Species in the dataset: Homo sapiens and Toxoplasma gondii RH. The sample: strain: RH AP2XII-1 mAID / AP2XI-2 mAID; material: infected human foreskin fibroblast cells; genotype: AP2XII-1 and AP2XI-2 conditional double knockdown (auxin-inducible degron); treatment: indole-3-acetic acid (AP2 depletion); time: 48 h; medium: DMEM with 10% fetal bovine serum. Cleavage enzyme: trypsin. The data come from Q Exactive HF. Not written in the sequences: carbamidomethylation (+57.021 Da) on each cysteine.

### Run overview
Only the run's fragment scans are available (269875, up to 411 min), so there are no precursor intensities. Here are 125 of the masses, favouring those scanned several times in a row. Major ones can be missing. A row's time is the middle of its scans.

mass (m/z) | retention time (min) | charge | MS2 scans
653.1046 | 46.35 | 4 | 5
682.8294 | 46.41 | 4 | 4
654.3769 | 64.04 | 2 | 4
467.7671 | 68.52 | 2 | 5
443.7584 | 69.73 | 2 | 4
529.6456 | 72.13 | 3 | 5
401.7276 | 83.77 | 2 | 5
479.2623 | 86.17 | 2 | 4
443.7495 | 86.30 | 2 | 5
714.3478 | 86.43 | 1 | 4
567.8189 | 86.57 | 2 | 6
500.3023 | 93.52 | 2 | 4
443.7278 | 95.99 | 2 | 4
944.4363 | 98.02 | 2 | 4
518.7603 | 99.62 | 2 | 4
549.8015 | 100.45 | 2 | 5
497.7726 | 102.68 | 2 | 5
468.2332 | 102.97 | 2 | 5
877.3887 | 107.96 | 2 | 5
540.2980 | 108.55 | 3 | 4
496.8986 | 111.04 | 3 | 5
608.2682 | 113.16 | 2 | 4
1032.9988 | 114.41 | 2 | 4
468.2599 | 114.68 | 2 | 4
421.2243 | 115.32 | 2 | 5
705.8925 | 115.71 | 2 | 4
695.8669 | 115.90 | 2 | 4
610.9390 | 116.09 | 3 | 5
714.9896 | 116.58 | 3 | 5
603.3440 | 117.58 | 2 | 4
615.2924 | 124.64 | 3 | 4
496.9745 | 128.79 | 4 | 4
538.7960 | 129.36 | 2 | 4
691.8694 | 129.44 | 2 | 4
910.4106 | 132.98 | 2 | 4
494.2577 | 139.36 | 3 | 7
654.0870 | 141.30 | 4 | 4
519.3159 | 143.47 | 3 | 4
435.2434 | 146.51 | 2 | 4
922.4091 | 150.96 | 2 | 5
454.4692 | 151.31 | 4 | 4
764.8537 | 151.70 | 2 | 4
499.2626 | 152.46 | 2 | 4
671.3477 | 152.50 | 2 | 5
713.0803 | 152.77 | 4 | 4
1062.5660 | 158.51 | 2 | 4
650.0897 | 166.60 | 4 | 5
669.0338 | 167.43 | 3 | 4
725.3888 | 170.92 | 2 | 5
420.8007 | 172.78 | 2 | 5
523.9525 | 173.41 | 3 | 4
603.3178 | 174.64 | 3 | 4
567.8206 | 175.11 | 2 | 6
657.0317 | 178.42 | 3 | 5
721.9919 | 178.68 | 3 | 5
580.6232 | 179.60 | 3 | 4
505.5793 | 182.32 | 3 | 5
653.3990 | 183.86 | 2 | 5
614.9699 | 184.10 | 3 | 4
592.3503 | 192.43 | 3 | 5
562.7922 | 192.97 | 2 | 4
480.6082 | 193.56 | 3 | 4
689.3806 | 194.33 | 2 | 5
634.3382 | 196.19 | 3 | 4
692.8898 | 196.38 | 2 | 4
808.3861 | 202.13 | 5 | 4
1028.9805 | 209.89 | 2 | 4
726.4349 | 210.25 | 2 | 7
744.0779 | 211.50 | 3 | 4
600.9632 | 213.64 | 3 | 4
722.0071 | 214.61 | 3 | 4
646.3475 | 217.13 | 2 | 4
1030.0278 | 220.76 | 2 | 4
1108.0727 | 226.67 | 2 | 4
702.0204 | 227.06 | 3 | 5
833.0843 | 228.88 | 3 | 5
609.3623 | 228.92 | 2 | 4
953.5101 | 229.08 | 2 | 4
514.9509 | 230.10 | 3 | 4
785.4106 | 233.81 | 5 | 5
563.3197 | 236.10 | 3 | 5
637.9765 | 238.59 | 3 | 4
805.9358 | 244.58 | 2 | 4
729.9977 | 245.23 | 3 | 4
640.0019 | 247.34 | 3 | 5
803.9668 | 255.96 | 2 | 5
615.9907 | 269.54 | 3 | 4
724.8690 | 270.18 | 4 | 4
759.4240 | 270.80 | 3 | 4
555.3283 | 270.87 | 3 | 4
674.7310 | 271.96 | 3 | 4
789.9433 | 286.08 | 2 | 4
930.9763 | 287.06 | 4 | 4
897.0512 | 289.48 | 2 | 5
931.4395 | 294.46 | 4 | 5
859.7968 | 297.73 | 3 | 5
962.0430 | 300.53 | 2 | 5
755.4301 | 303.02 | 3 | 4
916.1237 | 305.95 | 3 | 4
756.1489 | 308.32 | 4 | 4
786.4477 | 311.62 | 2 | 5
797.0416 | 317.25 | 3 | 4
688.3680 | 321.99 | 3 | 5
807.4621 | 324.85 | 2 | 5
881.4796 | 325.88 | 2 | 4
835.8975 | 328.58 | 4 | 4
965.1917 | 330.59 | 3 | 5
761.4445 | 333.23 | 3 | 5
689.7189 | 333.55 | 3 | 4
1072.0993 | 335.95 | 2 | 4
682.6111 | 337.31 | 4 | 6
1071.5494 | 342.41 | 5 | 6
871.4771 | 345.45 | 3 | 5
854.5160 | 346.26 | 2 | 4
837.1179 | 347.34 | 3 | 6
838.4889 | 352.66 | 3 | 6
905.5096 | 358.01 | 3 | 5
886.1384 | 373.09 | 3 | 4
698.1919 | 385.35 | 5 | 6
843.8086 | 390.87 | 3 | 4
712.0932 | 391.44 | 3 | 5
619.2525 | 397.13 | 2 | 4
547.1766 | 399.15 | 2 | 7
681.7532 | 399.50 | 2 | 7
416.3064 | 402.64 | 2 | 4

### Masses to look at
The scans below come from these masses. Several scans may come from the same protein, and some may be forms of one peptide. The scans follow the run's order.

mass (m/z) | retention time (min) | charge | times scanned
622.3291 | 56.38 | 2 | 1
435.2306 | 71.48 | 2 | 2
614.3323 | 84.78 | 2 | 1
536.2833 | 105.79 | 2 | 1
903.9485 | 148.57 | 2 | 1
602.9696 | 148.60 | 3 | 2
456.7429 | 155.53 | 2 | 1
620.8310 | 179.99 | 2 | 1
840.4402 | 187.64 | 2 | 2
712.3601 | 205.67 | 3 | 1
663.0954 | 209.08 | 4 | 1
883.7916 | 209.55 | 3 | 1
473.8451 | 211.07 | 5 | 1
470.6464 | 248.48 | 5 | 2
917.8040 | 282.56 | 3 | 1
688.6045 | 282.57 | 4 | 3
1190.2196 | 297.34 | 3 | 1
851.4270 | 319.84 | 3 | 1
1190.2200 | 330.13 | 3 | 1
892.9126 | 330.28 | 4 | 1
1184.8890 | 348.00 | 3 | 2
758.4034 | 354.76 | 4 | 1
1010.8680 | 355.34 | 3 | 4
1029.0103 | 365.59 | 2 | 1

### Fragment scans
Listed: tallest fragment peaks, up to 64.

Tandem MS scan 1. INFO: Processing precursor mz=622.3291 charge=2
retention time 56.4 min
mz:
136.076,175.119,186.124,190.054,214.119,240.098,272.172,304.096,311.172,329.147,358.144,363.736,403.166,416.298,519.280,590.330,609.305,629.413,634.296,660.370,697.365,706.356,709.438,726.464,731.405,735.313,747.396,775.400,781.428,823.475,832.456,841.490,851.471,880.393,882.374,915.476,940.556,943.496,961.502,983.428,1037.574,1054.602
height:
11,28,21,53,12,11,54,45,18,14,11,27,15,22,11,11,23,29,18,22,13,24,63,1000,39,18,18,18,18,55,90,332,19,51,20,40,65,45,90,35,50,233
Identified fragments: y1 175.119, NV-CO internal 186.124, b1 190.054, NV internal 214.119, b2-CH4SO 240.098, b2 304.096, PNV internal 311.172, NVD internal 329.147, y6^2 363.736, b3 403.166, y3 416.298, prec-CH4SO^2 590.330, y5 629.413, y6-NH3 709.438, y6 726.464, y7-H2O 823.475, y7 841.490, y8 940.556, y9-NH3 1037.574, y9 1054.602
Match: (+42.01)-M(+15.99)NVDPNVLKR
Probability correct: 0.99
Next best: n/a
From: Prohibitin (BN1205_022550, B9PGD2, Toxoplasma gondii)

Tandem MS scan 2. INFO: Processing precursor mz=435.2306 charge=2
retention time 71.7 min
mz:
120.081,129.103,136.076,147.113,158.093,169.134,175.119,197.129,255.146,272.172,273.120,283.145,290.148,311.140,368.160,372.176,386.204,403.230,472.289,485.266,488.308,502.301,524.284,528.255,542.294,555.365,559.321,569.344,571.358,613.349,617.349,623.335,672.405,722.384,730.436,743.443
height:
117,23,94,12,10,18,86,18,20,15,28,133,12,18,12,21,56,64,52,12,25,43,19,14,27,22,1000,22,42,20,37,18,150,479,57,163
Identified fragments: imm F 120.081, imm Y 136.076, y1-NH3 158.093, y1 175.119, y2-NH3 273.120, a2 283.145, y2 290.148, b2 311.140, b3 368.160, y3-NH3 386.204, y3 403.230, y4-NH3 485.266, y4 502.301, y5-NH3 542.294, y5 559.321, y6 722.384
Match: FYGVLDR
Probability correct: 0.99
Next best: n/a
From: Prohibitin (BN1205_022550, B9PGD2, Toxoplasma gondii)

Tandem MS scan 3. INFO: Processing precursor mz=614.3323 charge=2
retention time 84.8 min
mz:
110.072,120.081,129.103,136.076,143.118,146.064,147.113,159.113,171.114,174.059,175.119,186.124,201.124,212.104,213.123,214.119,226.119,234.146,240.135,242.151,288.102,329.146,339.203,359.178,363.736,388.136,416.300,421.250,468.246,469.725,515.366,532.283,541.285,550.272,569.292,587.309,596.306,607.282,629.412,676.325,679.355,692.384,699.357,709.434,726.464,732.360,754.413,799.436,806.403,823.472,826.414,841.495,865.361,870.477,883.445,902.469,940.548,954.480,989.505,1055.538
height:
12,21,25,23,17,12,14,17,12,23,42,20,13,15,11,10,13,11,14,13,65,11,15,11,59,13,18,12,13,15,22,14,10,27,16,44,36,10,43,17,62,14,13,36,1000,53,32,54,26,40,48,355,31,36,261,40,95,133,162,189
Against scan 1, this peptide measures about 15.99 Da lighter. The peaks in common include that scan's y1, y3, y5, y6, y6^2 and y7. Moved by the same mass: scan 1's b1 to 174.059, b2 to 288.102.
Identified fragments: a1 146.064, b1 174.059, y1 175.119, NV-CO internal 186.124, PN internal 212.104, NV internal 214.119, b2 288.102, NVD internal 329.146, a3 359.178, y6^2 363.736, y3 416.300, y7^2 421.250, y4 515.366, y5 629.412, y6-NH3 709.434, y6 726.464, y7-H2O 823.472, y7 841.495
Match: (+42.01)-MNVDPNVLKR
Probability correct: 0.99
Next best: n/a
From: Prohibitin (BN1205_022550, B9PGD2, Toxoplasma gondii)

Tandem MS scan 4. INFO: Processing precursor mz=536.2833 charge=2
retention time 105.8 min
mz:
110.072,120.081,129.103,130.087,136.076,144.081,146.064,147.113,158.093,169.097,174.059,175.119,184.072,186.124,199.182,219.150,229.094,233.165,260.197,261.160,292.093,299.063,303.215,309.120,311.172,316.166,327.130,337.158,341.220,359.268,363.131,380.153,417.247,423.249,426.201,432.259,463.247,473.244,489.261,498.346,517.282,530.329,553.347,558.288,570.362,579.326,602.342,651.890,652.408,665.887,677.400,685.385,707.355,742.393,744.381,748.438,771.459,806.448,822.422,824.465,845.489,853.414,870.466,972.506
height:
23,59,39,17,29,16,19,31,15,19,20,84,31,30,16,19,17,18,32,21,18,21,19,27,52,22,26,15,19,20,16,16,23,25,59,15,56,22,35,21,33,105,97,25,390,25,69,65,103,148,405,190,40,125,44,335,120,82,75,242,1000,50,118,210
Compared with scan 3, the neutral mass is about 156.10 Da lighter. Recurring here: that scan's b1. Moved by the same mass: that scan's y3 to 260.197 (y2 here), y4 to 359.268 (y3 here), y6 to 570.362 (y5 here), y7 to 685.385 (y6 here).
Identified fragments: y1-H2O 129.103, y1-NH3 130.087, a1 146.064, y1 147.113, b1 174.059, y2 260.197, y3 359.268, y5 570.362, y6 685.385
Match: (+42.01)-MNVDPNVLK
Probability correct: 0.70
Next best: n/a
From: Prohibitin (BN1205_022550, B9PGD2, Toxoplasma gondii), if the peptide is right

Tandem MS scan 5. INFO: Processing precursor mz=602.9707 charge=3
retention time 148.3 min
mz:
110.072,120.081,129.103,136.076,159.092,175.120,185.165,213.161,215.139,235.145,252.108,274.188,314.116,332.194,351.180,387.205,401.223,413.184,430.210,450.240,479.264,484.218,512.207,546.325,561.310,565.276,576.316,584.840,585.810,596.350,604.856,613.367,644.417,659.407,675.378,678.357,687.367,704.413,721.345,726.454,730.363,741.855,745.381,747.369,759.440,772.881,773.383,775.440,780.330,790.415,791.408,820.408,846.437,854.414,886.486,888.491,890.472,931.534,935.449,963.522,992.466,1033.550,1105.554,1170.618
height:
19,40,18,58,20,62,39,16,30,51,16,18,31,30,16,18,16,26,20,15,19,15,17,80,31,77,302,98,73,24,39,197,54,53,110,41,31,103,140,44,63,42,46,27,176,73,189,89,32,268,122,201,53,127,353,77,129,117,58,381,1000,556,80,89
Identified fragments: imm H 110.072, imm F 120.081, imm Y 136.076, y1 175.120, a2 235.145, y9^2 585.810, y5-NH3 596.350, y5 613.367, y6 726.454, y13^2 772.881, y14^2 854.414, y7 886.486, y8 1033.550, y9 1170.618
Match: VYSEGTHFCIPLVER
Probability correct: 0.99
Next best: n/a
From: Prohibitin (BN1205_022550, B9PGD2, Toxoplasma gondii)

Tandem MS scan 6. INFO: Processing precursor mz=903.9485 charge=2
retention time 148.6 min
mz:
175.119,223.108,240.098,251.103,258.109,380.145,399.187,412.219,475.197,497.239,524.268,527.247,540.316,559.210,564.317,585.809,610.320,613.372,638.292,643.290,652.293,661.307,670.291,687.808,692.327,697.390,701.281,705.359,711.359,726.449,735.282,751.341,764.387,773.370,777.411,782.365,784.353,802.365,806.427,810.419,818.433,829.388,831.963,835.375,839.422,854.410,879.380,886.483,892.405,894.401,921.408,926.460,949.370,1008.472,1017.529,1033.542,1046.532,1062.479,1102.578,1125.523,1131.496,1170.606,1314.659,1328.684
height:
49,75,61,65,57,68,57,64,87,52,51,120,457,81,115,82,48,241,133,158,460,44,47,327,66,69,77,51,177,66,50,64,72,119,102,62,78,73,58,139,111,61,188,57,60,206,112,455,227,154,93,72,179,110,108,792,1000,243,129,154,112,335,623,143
Same neutral mass as scan 5, at another charge and at about the same time. Shared peaks include scan 5's y1, y5, y6, y7, y8, y9, y9^2 and y14^2.
Identified fragments: y1 175.119, YSE internal 380.145, y9^2 585.809, y5 613.372, y6 726.449, y14^2 854.410, y7 886.483, b8 921.408, y8 1033.542, y9 1170.606, y11 1328.684
Match: VYSEGTHFCIPLVER
Probability correct: 0.99
Next best: n/a
From: Prohibitin (BN1205_022550, B9PGD2, Toxoplasma gondii)

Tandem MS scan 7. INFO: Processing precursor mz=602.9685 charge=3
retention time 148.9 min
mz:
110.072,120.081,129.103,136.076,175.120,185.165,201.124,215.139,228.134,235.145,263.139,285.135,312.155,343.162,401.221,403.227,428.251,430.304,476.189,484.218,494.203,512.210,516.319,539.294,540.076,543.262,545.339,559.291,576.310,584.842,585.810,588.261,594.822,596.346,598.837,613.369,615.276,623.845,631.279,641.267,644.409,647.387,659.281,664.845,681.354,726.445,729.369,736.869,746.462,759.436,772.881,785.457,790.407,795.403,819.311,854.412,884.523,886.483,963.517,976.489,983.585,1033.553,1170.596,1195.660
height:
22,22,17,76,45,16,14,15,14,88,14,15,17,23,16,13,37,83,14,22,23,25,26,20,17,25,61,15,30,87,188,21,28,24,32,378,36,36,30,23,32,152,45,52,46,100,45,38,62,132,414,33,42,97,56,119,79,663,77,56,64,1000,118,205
Same neutral mass as scan 6, at another charge and at about the same time. Shared peaks include scan 6's y1, y5, y6, y7, y8, y9^2 and y14^2.
Identified fragments: imm H 110.072, imm F 120.081, imm Y 136.076, y1 175.120, a2 235.145, b2 263.139, HF internal 285.135, y3 403.227, y4 516.319, y9^2 585.810, y5-NH3 596.346, y5 613.369, y11^2 664.845, y6 726.445, y12^2 729.369, y13^2 772.881, y14^2 854.412, y7 886.483, y8 1033.553
Match: VYSEGTHFCIPLVER
Probability correct: 0.99
Next best: n/a
From: Prohibitin (BN1205_022550, B9PGD2, Toxoplasma gondii)

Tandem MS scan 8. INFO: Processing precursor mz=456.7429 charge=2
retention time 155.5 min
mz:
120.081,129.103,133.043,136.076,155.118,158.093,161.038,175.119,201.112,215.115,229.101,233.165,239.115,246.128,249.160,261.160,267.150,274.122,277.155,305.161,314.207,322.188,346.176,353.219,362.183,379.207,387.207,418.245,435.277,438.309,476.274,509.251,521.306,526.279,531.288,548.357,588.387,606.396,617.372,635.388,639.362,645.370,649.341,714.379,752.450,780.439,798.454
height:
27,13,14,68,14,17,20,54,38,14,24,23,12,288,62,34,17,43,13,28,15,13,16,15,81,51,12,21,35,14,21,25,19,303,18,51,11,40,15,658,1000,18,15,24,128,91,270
Identified fragments: imm F 120.081, a1 133.043, y1-NH3 158.093, y1 175.119, y2-NH3 215.115, LF-CO internal 233.165, a2 246.128, LF internal 261.160, b2 274.122, y3-NH3 362.183, y3 379.207, b3 387.207, y4-NH3 509.251, y4 526.279, y5 639.362, y6 752.450
Match: CILFFGR
Probability correct: 0.98
Next best: n/a
From: Plasminogen activator inhibitor 2 (SERPINB2, P05120, Homo sapiens)

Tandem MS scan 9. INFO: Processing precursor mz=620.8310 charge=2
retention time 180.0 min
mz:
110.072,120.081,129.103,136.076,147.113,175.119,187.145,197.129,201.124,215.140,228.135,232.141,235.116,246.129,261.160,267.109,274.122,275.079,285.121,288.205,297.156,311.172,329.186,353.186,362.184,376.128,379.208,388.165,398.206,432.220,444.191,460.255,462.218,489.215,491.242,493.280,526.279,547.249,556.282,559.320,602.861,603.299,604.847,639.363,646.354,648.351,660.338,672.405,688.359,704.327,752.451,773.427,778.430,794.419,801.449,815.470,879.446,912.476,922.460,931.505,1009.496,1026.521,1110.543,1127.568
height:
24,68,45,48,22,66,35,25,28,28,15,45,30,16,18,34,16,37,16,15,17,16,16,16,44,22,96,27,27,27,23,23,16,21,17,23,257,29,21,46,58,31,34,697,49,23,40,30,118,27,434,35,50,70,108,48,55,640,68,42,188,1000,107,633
Relative to scan 8, this peptide measures about 328.18 Da heavier. The peaks in common include that scan's y1, y3, y4, y5 and y6.
Identified fragments: imm F 120.081, y1 175.119, a2 187.145, b2-H2O 197.129, b2 215.140, y2 232.141, CI-CO internal 246.129, LF internal 261.160, CI internal 274.122, NC internal 275.079, b3-H2O 311.172, b3 329.186, y3-NH3 362.184, TNC internal 376.128, y3 379.208, NCI internal 388.165, b4 489.215, y4 526.279, y5 639.363, y6 752.451, y7 912.476, y8-NH3 1009.496, y8 1026.521, y9-NH3 1110.543, y9 1127.568
Match: ITNCILFFGR
Probability correct: 0.99
Next best: n/a
From: Plasminogen activator inhibitor 2 (SERPINB2, P05120, Homo sapiens)

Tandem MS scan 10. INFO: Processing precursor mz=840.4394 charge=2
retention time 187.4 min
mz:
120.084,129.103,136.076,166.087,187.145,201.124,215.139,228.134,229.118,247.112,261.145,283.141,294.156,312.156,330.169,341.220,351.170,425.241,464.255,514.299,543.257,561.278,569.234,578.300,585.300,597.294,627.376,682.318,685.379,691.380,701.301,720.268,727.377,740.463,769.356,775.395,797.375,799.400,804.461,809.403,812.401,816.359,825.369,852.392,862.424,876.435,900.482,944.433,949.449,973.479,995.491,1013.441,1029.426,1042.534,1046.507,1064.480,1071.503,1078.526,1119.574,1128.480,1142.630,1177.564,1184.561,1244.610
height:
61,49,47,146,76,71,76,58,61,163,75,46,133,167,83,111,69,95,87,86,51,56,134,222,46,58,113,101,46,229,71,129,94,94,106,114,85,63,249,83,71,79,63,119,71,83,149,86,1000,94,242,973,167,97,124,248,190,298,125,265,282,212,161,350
Identified fragments: y1-H2O 129.103, b2 247.112, y3 351.170, y4 464.255, y5-CH4SO 514.299, b5-H2O 543.257, b5 561.278, y5 578.300, y6 691.380, y7-CH4SO 740.463, y7 804.461
Match: VM(+15.99)LNSDSLLLNLM(+15.99)GK
Probability correct: 0.90
Next best: n/a
From: Prohibitin (BN1205_022550, B9PGD2, Toxoplasma gondii)

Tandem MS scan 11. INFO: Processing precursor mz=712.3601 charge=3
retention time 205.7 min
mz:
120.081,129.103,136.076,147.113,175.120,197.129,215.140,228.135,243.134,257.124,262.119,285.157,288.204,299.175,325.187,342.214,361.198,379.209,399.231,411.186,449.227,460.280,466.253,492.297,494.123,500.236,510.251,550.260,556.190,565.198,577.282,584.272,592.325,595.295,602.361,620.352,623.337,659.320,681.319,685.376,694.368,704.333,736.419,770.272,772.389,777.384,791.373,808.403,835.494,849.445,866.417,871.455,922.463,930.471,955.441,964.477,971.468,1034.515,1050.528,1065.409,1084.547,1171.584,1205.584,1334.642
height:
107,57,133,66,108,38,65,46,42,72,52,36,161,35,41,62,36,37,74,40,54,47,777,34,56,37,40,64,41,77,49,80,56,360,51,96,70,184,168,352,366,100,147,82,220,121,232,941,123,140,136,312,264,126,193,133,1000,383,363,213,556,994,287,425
Identified fragments: imm F 120.081, imm Y 136.076, y1 175.120, GGI internal 228.135, b4 257.124, FN internal 262.119, GGIG internal 285.157, y4-NH3 449.227, y4 466.253, y5-H2O 577.282, y5 595.295, y11-NH3^2 659.320, y6 694.368, y7-NH3 791.373, y7 808.403, b10 964.477, y8 971.468, y9 1084.547, y10 1171.584, y11 1334.642
Match: AAGGIGLFNYSLYNVEPGHR
Probability correct: 0.99
Next best: n/a
From: Prohibitin (BN1205_022550, B9PGD2, Toxoplasma gondii)

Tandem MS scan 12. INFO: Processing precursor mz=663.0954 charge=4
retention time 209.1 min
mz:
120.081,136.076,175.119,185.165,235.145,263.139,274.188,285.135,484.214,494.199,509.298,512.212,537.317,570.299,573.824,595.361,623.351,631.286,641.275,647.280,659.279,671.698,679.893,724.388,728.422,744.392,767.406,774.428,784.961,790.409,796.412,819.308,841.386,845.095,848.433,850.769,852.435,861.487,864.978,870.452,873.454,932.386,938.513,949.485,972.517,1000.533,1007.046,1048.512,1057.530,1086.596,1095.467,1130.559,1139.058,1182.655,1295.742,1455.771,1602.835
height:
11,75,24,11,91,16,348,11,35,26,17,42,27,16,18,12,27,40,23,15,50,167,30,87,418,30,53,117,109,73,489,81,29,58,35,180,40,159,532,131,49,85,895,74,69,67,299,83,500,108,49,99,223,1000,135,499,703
Against scan 7, this peptide measures about 842.47 Da heavier. The peaks in common include that scan's b2 and y1. Shifted by that mass, divided by the ion's charge: scan 7's y9^2 to 1007.046 (y16^2 here).
Identified fragments: imm F 120.081, imm Y 136.076, y1 175.119, a2 235.145, b2 263.139, y2 274.188, HF internal 285.135, y8^2 509.298, y9^2 573.824, PLVER internal 595.361, y10^2 623.351, y16^3 671.698, y11^2 679.893, y18^3 724.388, y12^2 728.422, y19^3 767.406, y13^2 784.961, y20^3 796.412, y21^3 850.769, y7 861.487, y14^2 864.978, y15^2 938.513, y16^2 1007.046
Match: VYSEGTHFCIPLVERPVIYDVR
Probability correct: 0.99
Next best: n/a
From: Prohibitin (BN1205_022550, B9PGD2, Toxoplasma gondii)

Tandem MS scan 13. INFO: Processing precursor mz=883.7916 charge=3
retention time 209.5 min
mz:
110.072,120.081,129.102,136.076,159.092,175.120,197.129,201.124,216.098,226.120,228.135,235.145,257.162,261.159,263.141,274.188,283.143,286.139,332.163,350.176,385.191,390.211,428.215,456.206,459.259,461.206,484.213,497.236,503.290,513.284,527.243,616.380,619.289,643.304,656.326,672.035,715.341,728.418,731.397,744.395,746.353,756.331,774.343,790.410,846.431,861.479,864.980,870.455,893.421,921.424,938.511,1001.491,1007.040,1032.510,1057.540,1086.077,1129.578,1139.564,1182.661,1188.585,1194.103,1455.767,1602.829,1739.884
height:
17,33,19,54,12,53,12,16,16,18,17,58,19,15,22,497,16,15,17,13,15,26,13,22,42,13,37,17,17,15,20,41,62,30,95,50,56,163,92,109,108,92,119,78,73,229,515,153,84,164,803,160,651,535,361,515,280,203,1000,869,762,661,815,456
The same neutral mass as scan 12, at another charge and at about the same time. Recurring here: scan 12's b2, y1, y2, y7, y12^2, y14^2, y15^2 and y16^2.
Identified fragments: imm H 110.072, imm F 120.081, imm Y 136.076, y1 175.120, PV internal 197.129, a2 235.145, y2-NH3 257.162, b2 263.141, y2 274.188, b3-H2O 332.163, b3 350.176, b8^2 461.206, y12^2 728.418, a7 746.353, b7-H2O 756.331, b7 774.343, y7 861.479, y14^2 864.980, a8 893.421, b8 921.424, y15^2 938.511, y16^2 1007.040, y18^2 1086.077, y9-NH3 1129.578, b20^2 1188.585, y20^2 1194.103
Match: VYSEGTHFCIPLVERPVIYDVR
Probability correct: 0.90
Next best: n/a
From: Prohibitin (BN1205_022550, B9PGD2, Toxoplasma gondii)

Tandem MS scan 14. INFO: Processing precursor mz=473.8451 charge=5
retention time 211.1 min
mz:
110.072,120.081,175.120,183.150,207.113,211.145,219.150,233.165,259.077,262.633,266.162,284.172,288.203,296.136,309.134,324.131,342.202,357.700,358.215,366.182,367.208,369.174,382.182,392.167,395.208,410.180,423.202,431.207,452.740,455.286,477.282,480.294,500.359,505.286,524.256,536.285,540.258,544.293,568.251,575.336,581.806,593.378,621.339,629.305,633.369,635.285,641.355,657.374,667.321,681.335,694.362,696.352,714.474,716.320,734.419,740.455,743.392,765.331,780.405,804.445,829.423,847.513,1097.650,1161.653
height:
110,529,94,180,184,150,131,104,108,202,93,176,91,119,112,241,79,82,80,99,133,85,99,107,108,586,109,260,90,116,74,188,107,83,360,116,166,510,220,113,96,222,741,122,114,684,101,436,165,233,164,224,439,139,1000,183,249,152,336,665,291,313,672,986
Identified fragments: imm H 110.072, imm F 120.081, y2-H2O 266.162, y2 284.172, b3 296.136, ADH internal 324.131, PFL internal 358.215, y3-CH4SO 367.208, a5 382.182, b5-H2O 392.167, b5 410.180, VADH internal 423.202, y3 431.207, y4-CH4SO 480.294, PFLF internal 505.286, y4 544.293, y5-CH4SO 593.378, b7 635.285, y5 657.374, b14-NH3^2 716.320, b8-NH3 765.331, y6 804.445, y9-CH4SO 1097.650, y9 1161.653
Match: TGHGGPQFVADHPFLFLIM(+15.99)HK
Probability correct: 0.90
Next best: n/a
From: Plasminogen activator inhibitor 2 (SERPINB2, P05120, Homo sapiens)

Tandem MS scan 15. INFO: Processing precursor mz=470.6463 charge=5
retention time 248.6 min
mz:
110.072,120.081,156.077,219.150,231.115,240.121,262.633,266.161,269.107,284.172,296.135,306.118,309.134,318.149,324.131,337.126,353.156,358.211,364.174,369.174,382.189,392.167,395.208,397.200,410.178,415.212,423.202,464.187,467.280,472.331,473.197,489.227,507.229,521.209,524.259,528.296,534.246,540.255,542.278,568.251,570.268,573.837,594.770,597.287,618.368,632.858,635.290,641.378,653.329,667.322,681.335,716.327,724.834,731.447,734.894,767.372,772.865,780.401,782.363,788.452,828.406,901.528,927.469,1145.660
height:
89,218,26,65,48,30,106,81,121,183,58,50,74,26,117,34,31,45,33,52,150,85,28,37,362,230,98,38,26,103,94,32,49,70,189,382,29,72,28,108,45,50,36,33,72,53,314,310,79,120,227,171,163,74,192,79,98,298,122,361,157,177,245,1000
Relative to scan 14, this peptide measures about 15.99 Da lighter. The peaks in common include that scan's b3, b5, b7 and y2. Shifted by that mass: scan 14's y3 to 415.212, y4 to 528.296, y5 to 641.378, y6 to 788.452, y9 to 1145.660.
Identified fragments: imm H 110.072, imm F 120.081, y2-H2O 266.161, MH internal 269.107, y2 284.172, b3 296.135, b7^2 318.149, ADH internal 324.131, b4 353.156, PFL internal 358.211, HPF internal 382.189, b5-H2O 392.167, y3-H2O 397.200, b5 410.178, y3 415.212, VADH internal 423.202, b6-H2O 489.227, b6 507.229, y4 528.296, b11^2 534.246, PFLFL internal 618.368, b7 635.290, y5 641.378, b14-NH3^2 716.327, b14^2 724.834, PFLFLI internal 731.447, y12^2 734.894, b15-NH3^2 772.865, b8 782.363, y6 788.452, y7 901.528, y9 1145.660
Match: TGHGGPQFVADHPFLFLIMHK
Probability correct: 0.99
Next best: n/a
From: Plasminogen activator inhibitor 2 (SERPINB2, P05120, Homo sapiens)

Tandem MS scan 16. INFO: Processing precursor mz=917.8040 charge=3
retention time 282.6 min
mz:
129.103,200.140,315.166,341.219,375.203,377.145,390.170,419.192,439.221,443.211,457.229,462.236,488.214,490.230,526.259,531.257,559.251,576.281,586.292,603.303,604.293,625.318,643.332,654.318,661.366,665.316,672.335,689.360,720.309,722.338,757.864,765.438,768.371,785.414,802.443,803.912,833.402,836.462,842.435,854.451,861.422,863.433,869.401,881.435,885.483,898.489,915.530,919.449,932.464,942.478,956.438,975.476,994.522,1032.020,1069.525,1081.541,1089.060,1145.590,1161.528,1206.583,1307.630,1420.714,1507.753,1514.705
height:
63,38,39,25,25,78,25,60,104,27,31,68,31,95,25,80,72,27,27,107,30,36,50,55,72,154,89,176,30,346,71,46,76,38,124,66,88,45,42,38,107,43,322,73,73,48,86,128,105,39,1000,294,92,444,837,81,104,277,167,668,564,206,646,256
Identified fragments: y1-H2O 129.103, b2 200.140, b3 315.166, NIL internal 341.219, FNI internal 375.203, DFN internal 377.145, PEY internal 390.170, y3 439.221, LLDD internal 457.229, b4 462.236, DFNI internal 490.230, y9-H2O^2 526.259, b5-NH3 559.251, b5 576.281, y11^2 654.318, a6 661.366, y5 665.316, b6-NH3 672.335, b6 689.360, y6 722.338, b7-NH3 785.414, b7 802.443, y14^2 803.912, y15^2 861.422, y7 869.401, b16^2 898.489, b8 915.530, y8 956.438, y17^2 975.476, y18^2 1032.020, y9 1069.525, b10 1145.590, y10 1206.583, y11 1307.630, y12 1420.714, y13 1507.753
Match: AKDFNILLDDVSLTHLSFGPEYEK
Probability correct: 0.99
Next best: n/a
From: Prohibitin (BN1205_022550, B9PGD2, Toxoplasma gondii)

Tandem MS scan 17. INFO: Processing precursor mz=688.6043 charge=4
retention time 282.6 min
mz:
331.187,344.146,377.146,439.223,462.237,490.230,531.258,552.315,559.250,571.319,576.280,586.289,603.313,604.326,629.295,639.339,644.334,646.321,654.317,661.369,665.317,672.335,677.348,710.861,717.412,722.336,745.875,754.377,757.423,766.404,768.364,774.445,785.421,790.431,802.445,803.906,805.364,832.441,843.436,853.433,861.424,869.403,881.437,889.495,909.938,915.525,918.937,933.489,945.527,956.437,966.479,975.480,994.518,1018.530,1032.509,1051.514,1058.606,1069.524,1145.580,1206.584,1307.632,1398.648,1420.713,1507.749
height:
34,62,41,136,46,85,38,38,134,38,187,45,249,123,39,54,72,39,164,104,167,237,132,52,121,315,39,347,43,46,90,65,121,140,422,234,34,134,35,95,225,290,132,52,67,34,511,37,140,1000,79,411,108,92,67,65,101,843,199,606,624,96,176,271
Same neutral mass as scan 16, at another charge and at about the same time. Shared peaks include scan 16's y10, y11, y11^2, y12, y13, y14^2, y15^2 and y17^2.
Identified fragments: LDD internal 344.146, DFN internal 377.146, y3 439.223, b4 462.237, DFNI internal 490.230, b5-NH3 559.250, b5 576.280, y11^2 654.317, y5 665.317, b6-NH3 672.335, y12^2 710.861, y6 722.336, y13^2 754.377, b7-NH3 785.421, b7 802.445, y14^2 803.906, y15^2 861.424, y7 869.403, y16-H2O^2 909.938, b8 915.525, y16^2 918.937, b17-NH3^2 933.489, y8 956.437, y17-H2O^2 966.479, y17^2 975.480, y9-H2O 1051.514, y9 1069.524, b10 1145.580, y10 1206.584, y11 1307.632, y12 1420.713, y13 1507.749
Match: AKDFNILLDDVSLTHLSFGPEYEK
Probability correct: 0.99
Next best: n/a
From: Prohibitin (BN1205_022550, B9PGD2, Toxoplasma gondii)

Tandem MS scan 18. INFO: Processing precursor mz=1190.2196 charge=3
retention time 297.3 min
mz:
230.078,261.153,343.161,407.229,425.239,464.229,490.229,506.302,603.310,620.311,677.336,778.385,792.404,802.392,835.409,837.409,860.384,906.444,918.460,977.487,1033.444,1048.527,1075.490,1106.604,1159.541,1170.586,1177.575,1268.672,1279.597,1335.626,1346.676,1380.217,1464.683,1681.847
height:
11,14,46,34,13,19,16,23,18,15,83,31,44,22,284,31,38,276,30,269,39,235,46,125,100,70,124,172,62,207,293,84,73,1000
Identified fragments: b2 230.078, b3 343.161, y4 464.229, b4 490.229, b5 603.310, y6 620.311, y7 677.336, y8 778.385, y9 835.409, y10 906.444, b8 918.460, y11 977.487, y12 1048.527, y22-H2O^2 1075.490, y13-H2O 1159.541, y13 1177.575, y15 1335.626, y16 1464.683
Match: NDLFLSEVFHQAM(+15.99)VDVNEEGTEAAAGTGGVMTGR
Probability correct: 0.90
Next best: n/a
From: Plasminogen activator inhibitor 2 (SERPINB2, P05120, Homo sapiens)

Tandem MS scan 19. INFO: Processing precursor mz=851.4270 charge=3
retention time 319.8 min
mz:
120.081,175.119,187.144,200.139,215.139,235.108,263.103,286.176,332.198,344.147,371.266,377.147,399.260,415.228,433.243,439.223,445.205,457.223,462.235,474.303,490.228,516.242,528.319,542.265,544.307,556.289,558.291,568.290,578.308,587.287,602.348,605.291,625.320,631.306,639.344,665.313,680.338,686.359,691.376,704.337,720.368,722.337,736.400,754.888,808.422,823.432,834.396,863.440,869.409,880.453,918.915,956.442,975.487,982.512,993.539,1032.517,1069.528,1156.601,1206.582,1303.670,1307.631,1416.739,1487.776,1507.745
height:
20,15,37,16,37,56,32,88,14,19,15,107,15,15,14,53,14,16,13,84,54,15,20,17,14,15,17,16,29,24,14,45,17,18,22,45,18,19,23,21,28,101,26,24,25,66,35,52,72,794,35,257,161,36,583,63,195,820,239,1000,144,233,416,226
Against scan 17, the neutral mass is about 199.13 Da lighter. Recurring here: scan 17's y6, y7, y8, y9, y10, y11, y13 and y17^2. Moved by the same mass: that scan's b4 to 263.103 (b2 here), b5 to 377.147 (b3 here).
Identified fragments: imm F 120.081, a2 235.108, b2 263.103, LDD internal 344.147, b3 377.147, y3 439.223, a4 462.235, b4 490.228, y5 665.313, y6-H2O 704.337, y6 722.337, y7 869.409, y8 956.442, y17^2 975.487, y9 1069.528, y10 1206.582, y11 1307.631, y13 1507.745
Match: DFNILLDDVSLTHLSFGPEYEK
Probability correct: 0.99
Next best: n/a
From: Prohibitin (BN1205_022550, B9PGD2, Toxoplasma gondii)

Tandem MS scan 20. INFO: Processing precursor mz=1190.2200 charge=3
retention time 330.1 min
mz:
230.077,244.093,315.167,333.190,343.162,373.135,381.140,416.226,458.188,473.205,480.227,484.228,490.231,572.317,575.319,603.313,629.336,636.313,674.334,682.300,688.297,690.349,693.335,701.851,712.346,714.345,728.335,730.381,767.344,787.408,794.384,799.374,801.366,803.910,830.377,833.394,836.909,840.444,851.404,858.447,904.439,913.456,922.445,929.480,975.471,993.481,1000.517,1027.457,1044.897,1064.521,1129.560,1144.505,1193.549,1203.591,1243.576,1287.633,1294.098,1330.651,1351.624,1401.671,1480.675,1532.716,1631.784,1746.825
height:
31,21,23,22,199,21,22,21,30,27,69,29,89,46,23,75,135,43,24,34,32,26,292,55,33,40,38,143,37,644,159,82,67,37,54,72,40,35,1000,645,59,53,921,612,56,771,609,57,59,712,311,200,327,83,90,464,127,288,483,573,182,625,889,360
Same precursor as scan 18, but 33 min later. A modification may sit on another residue here, which would move the fragments between the two sites. Recurring here: that scan's b2, b3, b4 and b5.
Identified fragments: b2 230.077, NE internal 244.093, a3 315.167, y3 333.190, b3 343.162, NEE internal 373.135, y4-CH4SO 416.226, DVNE internal 458.188, b4-NH3 473.205, y4 480.227, FHQA internal 484.228, b4 490.231, y6-CH4SO 572.317, a5 575.319, b5 603.313, y7-CH4SO 629.336, y6 636.313, b6 690.349, y7 693.335, y8-CH4SO 730.381, y9-CH4SO 787.408, y8 794.384, b7-H2O 801.366, y9-H2O 833.394, y9 851.404, y10-CH4SO 858.447, y10-H2O 904.439, y10 922.445, y11-CH4SO 929.480, y11-H2O 975.471, y11 993.481, y12-CH4SO 1000.517, y12 1064.521, y13-CH4SO 1129.560, y13 1193.549, y25-H2O^2 1243.576, y15-CH4SO 1287.633, b11 1330.651, y15 1351.624, b12 1401.671, y16 1480.675, b13 1532.716, b14 1631.784, b15 1746.825
Match: NDLFLSEVFHQAMVDVNEEGTEAAAGTGGVM(+15.99)TGR
Probability correct: 0.99
Next best: n/a
From: Plasminogen activator inhibitor 2 (SERPINB2, P05120, Homo sapiens)

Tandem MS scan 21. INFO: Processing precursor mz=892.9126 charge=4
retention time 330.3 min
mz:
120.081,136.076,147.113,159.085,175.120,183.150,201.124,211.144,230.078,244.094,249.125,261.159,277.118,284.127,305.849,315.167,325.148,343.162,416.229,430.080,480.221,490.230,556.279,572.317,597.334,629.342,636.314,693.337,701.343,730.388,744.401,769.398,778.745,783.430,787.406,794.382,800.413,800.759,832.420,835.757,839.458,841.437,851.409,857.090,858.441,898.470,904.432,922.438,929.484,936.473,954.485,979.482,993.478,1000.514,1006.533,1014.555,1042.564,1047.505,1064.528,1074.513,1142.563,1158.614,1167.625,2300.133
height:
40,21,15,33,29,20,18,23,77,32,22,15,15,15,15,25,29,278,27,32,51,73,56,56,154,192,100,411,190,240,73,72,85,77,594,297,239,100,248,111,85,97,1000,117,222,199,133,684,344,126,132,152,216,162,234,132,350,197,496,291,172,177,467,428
Same neutral mass as scan 18, in a different charge state, but 33 min later. A modification may sit on another residue here, which would move the fragments between the two sites. Recurring here: scan 18's b2, b3 and b4.
Identified fragments: imm F 120.081, y1 175.120, b2 230.078, a3 315.167, b3-H2O 325.148, b3 343.162, y4-CH4SO 416.229, y4 480.221, b4 490.230, y6-CH4SO 572.317, y7-CH4SO 629.342, y6 636.314, y7 693.337, b12^2 701.343, y8-CH4SO 730.388, y9-CH4SO 787.406, y8 794.382, y9 851.409, y10-CH4SO 858.441, y10-H2O 904.432, y10 922.438, y11-CH4SO 929.484, y11 993.478, y12-CH4SO 1000.514, b9-H2O 1047.505, y12 1064.528
Match: NDLFLSEVFHQAMVDVNEEGTEAAAGTGGVM(+15.99)TGR
Probability correct: 0.90
Next best: n/a
From: Plasminogen activator inhibitor 2 (SERPINB2, P05120, Homo sapiens)

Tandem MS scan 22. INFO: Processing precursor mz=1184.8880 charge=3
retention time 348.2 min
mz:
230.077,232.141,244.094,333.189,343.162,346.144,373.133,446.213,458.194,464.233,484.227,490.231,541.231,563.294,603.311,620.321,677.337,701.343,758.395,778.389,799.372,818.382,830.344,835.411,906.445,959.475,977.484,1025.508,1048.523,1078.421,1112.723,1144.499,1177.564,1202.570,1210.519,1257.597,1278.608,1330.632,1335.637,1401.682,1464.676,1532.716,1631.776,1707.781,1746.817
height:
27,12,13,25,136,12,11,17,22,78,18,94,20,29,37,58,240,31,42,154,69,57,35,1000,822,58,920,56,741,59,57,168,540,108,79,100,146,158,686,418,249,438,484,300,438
Compared with scan 21, the neutral mass is about 15.98 Da lighter. Recurring here: scan 21's b2, b3, b4 and b12^2. Shifted by that mass: scan 21's y4 to 464.233, y6 to 620.321, y8 to 778.389, y9 to 835.411, y10 to 906.445.
Identified fragments: b2 230.077, y2 232.141, NE internal 244.094, y3 333.189, b3 343.162, MVD internal 346.144, NEE internal 373.133, y4-H2O 446.213, y4 464.233, FHQA internal 484.227, b4 490.231, y5 563.294, b5 603.311, y6 620.321, y7 677.337, b12^2 701.343, y8 778.389, y9-NH3 818.382, y9 835.411, y10 906.445, y11-H2O 959.475, y11 977.484, y12 1048.523, y13 1177.564, b10 1202.570, y14 1278.608, b11 1330.632, y15 1335.637, b12 1401.682, y16 1464.676, b13 1532.716, b14 1631.776, y18 1707.781, b15 1746.817
Match: NDLFLSEVFHQAMVDVNEEGTEAAAGTGGVMTGR
Probability correct: 0.99
Next best: n/a
From: Plasminogen activator inhibitor 2 (SERPINB2, P05120, Homo sapiens)

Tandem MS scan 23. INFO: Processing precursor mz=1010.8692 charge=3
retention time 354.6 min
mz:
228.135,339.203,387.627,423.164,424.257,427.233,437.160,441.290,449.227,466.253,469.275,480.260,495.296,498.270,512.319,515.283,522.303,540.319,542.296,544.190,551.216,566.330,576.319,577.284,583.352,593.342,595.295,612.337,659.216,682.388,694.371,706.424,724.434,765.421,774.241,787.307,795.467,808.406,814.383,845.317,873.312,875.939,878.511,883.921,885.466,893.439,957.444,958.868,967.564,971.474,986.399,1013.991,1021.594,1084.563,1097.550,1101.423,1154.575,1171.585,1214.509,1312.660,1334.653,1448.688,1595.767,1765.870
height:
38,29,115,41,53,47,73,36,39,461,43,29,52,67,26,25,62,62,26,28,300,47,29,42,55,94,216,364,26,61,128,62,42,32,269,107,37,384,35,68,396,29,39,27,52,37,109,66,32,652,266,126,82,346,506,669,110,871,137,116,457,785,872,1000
Relative to scan 11, the neutral mass is about 895.53 Da heavier. The peaks in common include scan 11's y4, y5, y6, y7, y8, y9, y10 and y11.
Identified fragments: b3 228.135, y4-NH3 449.227, y4 466.253, b6 469.275, a7 512.319, b7-H2O 522.303, b7 540.319, y5-H2O 577.284, b8-H2O 593.342, y5 595.295, y6 694.371, b9-H2O 706.424, b9 724.434, b10 795.467, y7 808.406, b11-H2O 878.511, b12 967.564, y8 971.474, y9 1084.563, y10-NH3 1154.575, y10 1171.585, y11 1334.653, y12 1448.688, y13 1595.767, y15 1765.870
Match: LGGLGAAALATAAGGIGLFNYSLYNVEPGHR
Probability correct: 0.99
Next best: n/a
From: Prohibitin (BN1205_022550, B9PGD2, Toxoplasma gondii)

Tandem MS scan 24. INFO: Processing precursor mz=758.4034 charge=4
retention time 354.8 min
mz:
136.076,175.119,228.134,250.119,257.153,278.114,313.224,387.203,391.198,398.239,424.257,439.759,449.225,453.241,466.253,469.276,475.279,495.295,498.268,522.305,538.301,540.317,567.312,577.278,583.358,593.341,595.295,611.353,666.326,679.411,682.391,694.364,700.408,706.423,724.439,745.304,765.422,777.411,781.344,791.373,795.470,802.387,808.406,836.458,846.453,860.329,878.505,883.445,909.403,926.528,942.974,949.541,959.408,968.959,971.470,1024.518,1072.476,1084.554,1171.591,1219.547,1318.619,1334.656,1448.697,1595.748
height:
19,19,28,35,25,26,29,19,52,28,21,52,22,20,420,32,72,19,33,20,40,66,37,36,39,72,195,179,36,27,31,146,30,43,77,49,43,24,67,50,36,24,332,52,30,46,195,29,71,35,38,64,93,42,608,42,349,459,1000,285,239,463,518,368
The same neutral mass as scan 23, in a different charge state and at about the same time. Recurring here: that scan's y6, y7, y8, y9, y10, y11, y12 and y13.
Identified fragments: imm Y 136.076, y1 175.119, b3 228.134, NY-CO internal 250.119, NY internal 278.114, y10^3 391.198, b5 398.239, y4-NH3 449.225, y4 466.253, b6 469.276, b7-H2O 522.305, b7 540.317, y5-H2O 577.278, a8 583.358, b8-H2O 593.341, y5 595.295, b8 611.353, y6 694.364, b9-H2O 706.423, b9 724.439, y7-NH3 791.373, b10 795.470, y7 808.406, b11-H2O 878.505, y15^2 883.445, b12-H2O 949.541, y8 971.470, y9 1084.554, y10 1171.591, y11 1334.656, y12 1448.697, y13 1595.748
Match: LGGLGAAALATAAGGIGLFNYSLYNVEPGHR
Probability correct: 0.99
Next best: n/a
From: Prohibitin (BN1205_022550, B9PGD2, Toxoplasma gondii)

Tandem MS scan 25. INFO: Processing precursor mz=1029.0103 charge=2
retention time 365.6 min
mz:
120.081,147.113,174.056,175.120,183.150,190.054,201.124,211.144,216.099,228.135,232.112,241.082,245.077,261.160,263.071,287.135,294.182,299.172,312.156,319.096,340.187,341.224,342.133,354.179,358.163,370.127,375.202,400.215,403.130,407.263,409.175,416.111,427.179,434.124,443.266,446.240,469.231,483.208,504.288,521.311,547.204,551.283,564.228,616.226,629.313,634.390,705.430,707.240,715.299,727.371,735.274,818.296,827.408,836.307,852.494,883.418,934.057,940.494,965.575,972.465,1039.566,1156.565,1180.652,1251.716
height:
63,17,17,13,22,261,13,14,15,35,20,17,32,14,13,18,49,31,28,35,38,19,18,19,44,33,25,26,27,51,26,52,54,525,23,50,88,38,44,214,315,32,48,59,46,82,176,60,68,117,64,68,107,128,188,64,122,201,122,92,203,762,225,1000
Identified fragments: imm F 120.081, y1 147.113, b1 190.054, NT internal 216.099, LN internal 228.135, ED internal 245.077, LF internal 261.160, ANT internal 287.135, y2 294.182, ALN internal 299.172, b2 319.096, EDL internal 358.163, b3-CH4SO 370.127, NLF internal 375.202, y3 407.263, b3-H2O 416.111, b3 434.124, FALN internal 446.240, b4-CH4SO 483.208, y4-NH3 504.288, y4 521.311, b4 547.204, y5 634.390, y6 705.430, b5 707.240, y7 852.494, y8 965.575, y10 1180.652, y11 1251.716
Match: (+42.01)-M(+15.99)EDLCVANTLFALNLFK
Probability correct: 0.99
Next best: n/a
From: Plasminogen activator inhibitor 2 (SERPINB2, P05120, Homo sapiens)

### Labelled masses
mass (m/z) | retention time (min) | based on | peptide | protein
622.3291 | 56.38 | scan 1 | (+42.01)-M(+15.99)NVDPNVLKR | Prohibitin (B9PGD2)
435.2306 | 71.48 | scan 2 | FYGVLDR | Prohibitin (B9PGD2)
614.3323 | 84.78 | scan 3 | (+42.01)-MNVDPNVLKR | Prohibitin (B9PGD2)
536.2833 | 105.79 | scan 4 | (+42.01)-MNVDPNVLK (uncertain) | Prohibitin (B9PGD2), if the peptide is right
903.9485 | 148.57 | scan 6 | VYSEGTHFCIPLVER | Prohibitin (B9PGD2)
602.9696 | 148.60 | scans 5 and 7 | VYSEGTHFCIPLVER | Prohibitin (B9PGD2)
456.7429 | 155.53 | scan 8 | CILFFGR | SERPINB2
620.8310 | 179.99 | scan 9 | ITNCILFFGR | SERPINB2
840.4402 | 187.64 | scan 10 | VM(+15.99)LNSDSLLLNLM(+15.99)GK | Prohibitin (B9PGD2)
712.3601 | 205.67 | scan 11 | AAGGIGLFNYSLYNVEPGHR | Prohibitin (B9PGD2)
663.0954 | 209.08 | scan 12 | VYSEGTHFCIPLVERPVIYDVR | Prohibitin (B9PGD2)
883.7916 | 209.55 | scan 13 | VYSEGTHFCIPLVERPVIYDVR | Prohibitin (B9PGD2)
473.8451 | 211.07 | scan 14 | TGHGGPQFVADHPFLFLIM(+15.99)HK | SERPINB2
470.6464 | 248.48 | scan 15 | TGHGGPQFVADHPFLFLIMHK | SERPINB2
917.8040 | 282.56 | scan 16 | AKDFNILLDDVSLTHLSFGPEYEK | Prohibitin (B9PGD2)
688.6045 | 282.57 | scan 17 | AKDFNILLDDVSLTHLSFGPEYEK | Prohibitin (B9PGD2)
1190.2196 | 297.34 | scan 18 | NDLFLSEVFHQAM(+15.99)VDVNEEGTEAAAGTGGVMTGR | SERPINB2
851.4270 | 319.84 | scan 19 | DFNILLDDVSLTHLSFGPEYEK | Prohibitin (B9PGD2)
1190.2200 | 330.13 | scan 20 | NDLFLSEVFHQAMVDVNEEGTEAAAGTGGVM(+15.99)TGR | SERPINB2
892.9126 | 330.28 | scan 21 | NDLFLSEVFHQAMVDVNEEGTEAAAGTGGVM(+15.99)TGR | SERPINB2
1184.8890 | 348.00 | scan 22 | NDLFLSEVFHQAMVDVNEEGTEAAAGTGGVMTGR | SERPINB2
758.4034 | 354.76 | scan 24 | LGGLGAAALATAAGGIGLFNYSLYNVEPGHR | Prohibitin (B9PGD2)
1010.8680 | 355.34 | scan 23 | LGGLGAAALATAAGGIGLFNYSLYNVEPGHR | Prohibitin (B9PGD2)
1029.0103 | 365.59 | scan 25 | (+42.01)-M(+15.99)EDLCVANTLFALNLFK | SERPINB2

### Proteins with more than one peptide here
- Scans 1, 2, 3, 5, 6, 7, 10, 11, 12, 13, 16, 17, 19, 23 and 24: 9 peptides of Prohibitin (BN1205_022550, B9PGD2, Toxoplasma gondii). These scans cover residues 1-41, 48-76, 164-187 and 263-277 of its 290 residues. Scan 4 may belong here too.
- Scans 8, 9, 14, 15, 18, 20, 21, 22 and 25: 5 peptides of Plasminogen activator inhibitor 2 (SERPINB2, P05120, Homo sapiens). These scans cover residues 1-17 and 347-411 of its 415 residues.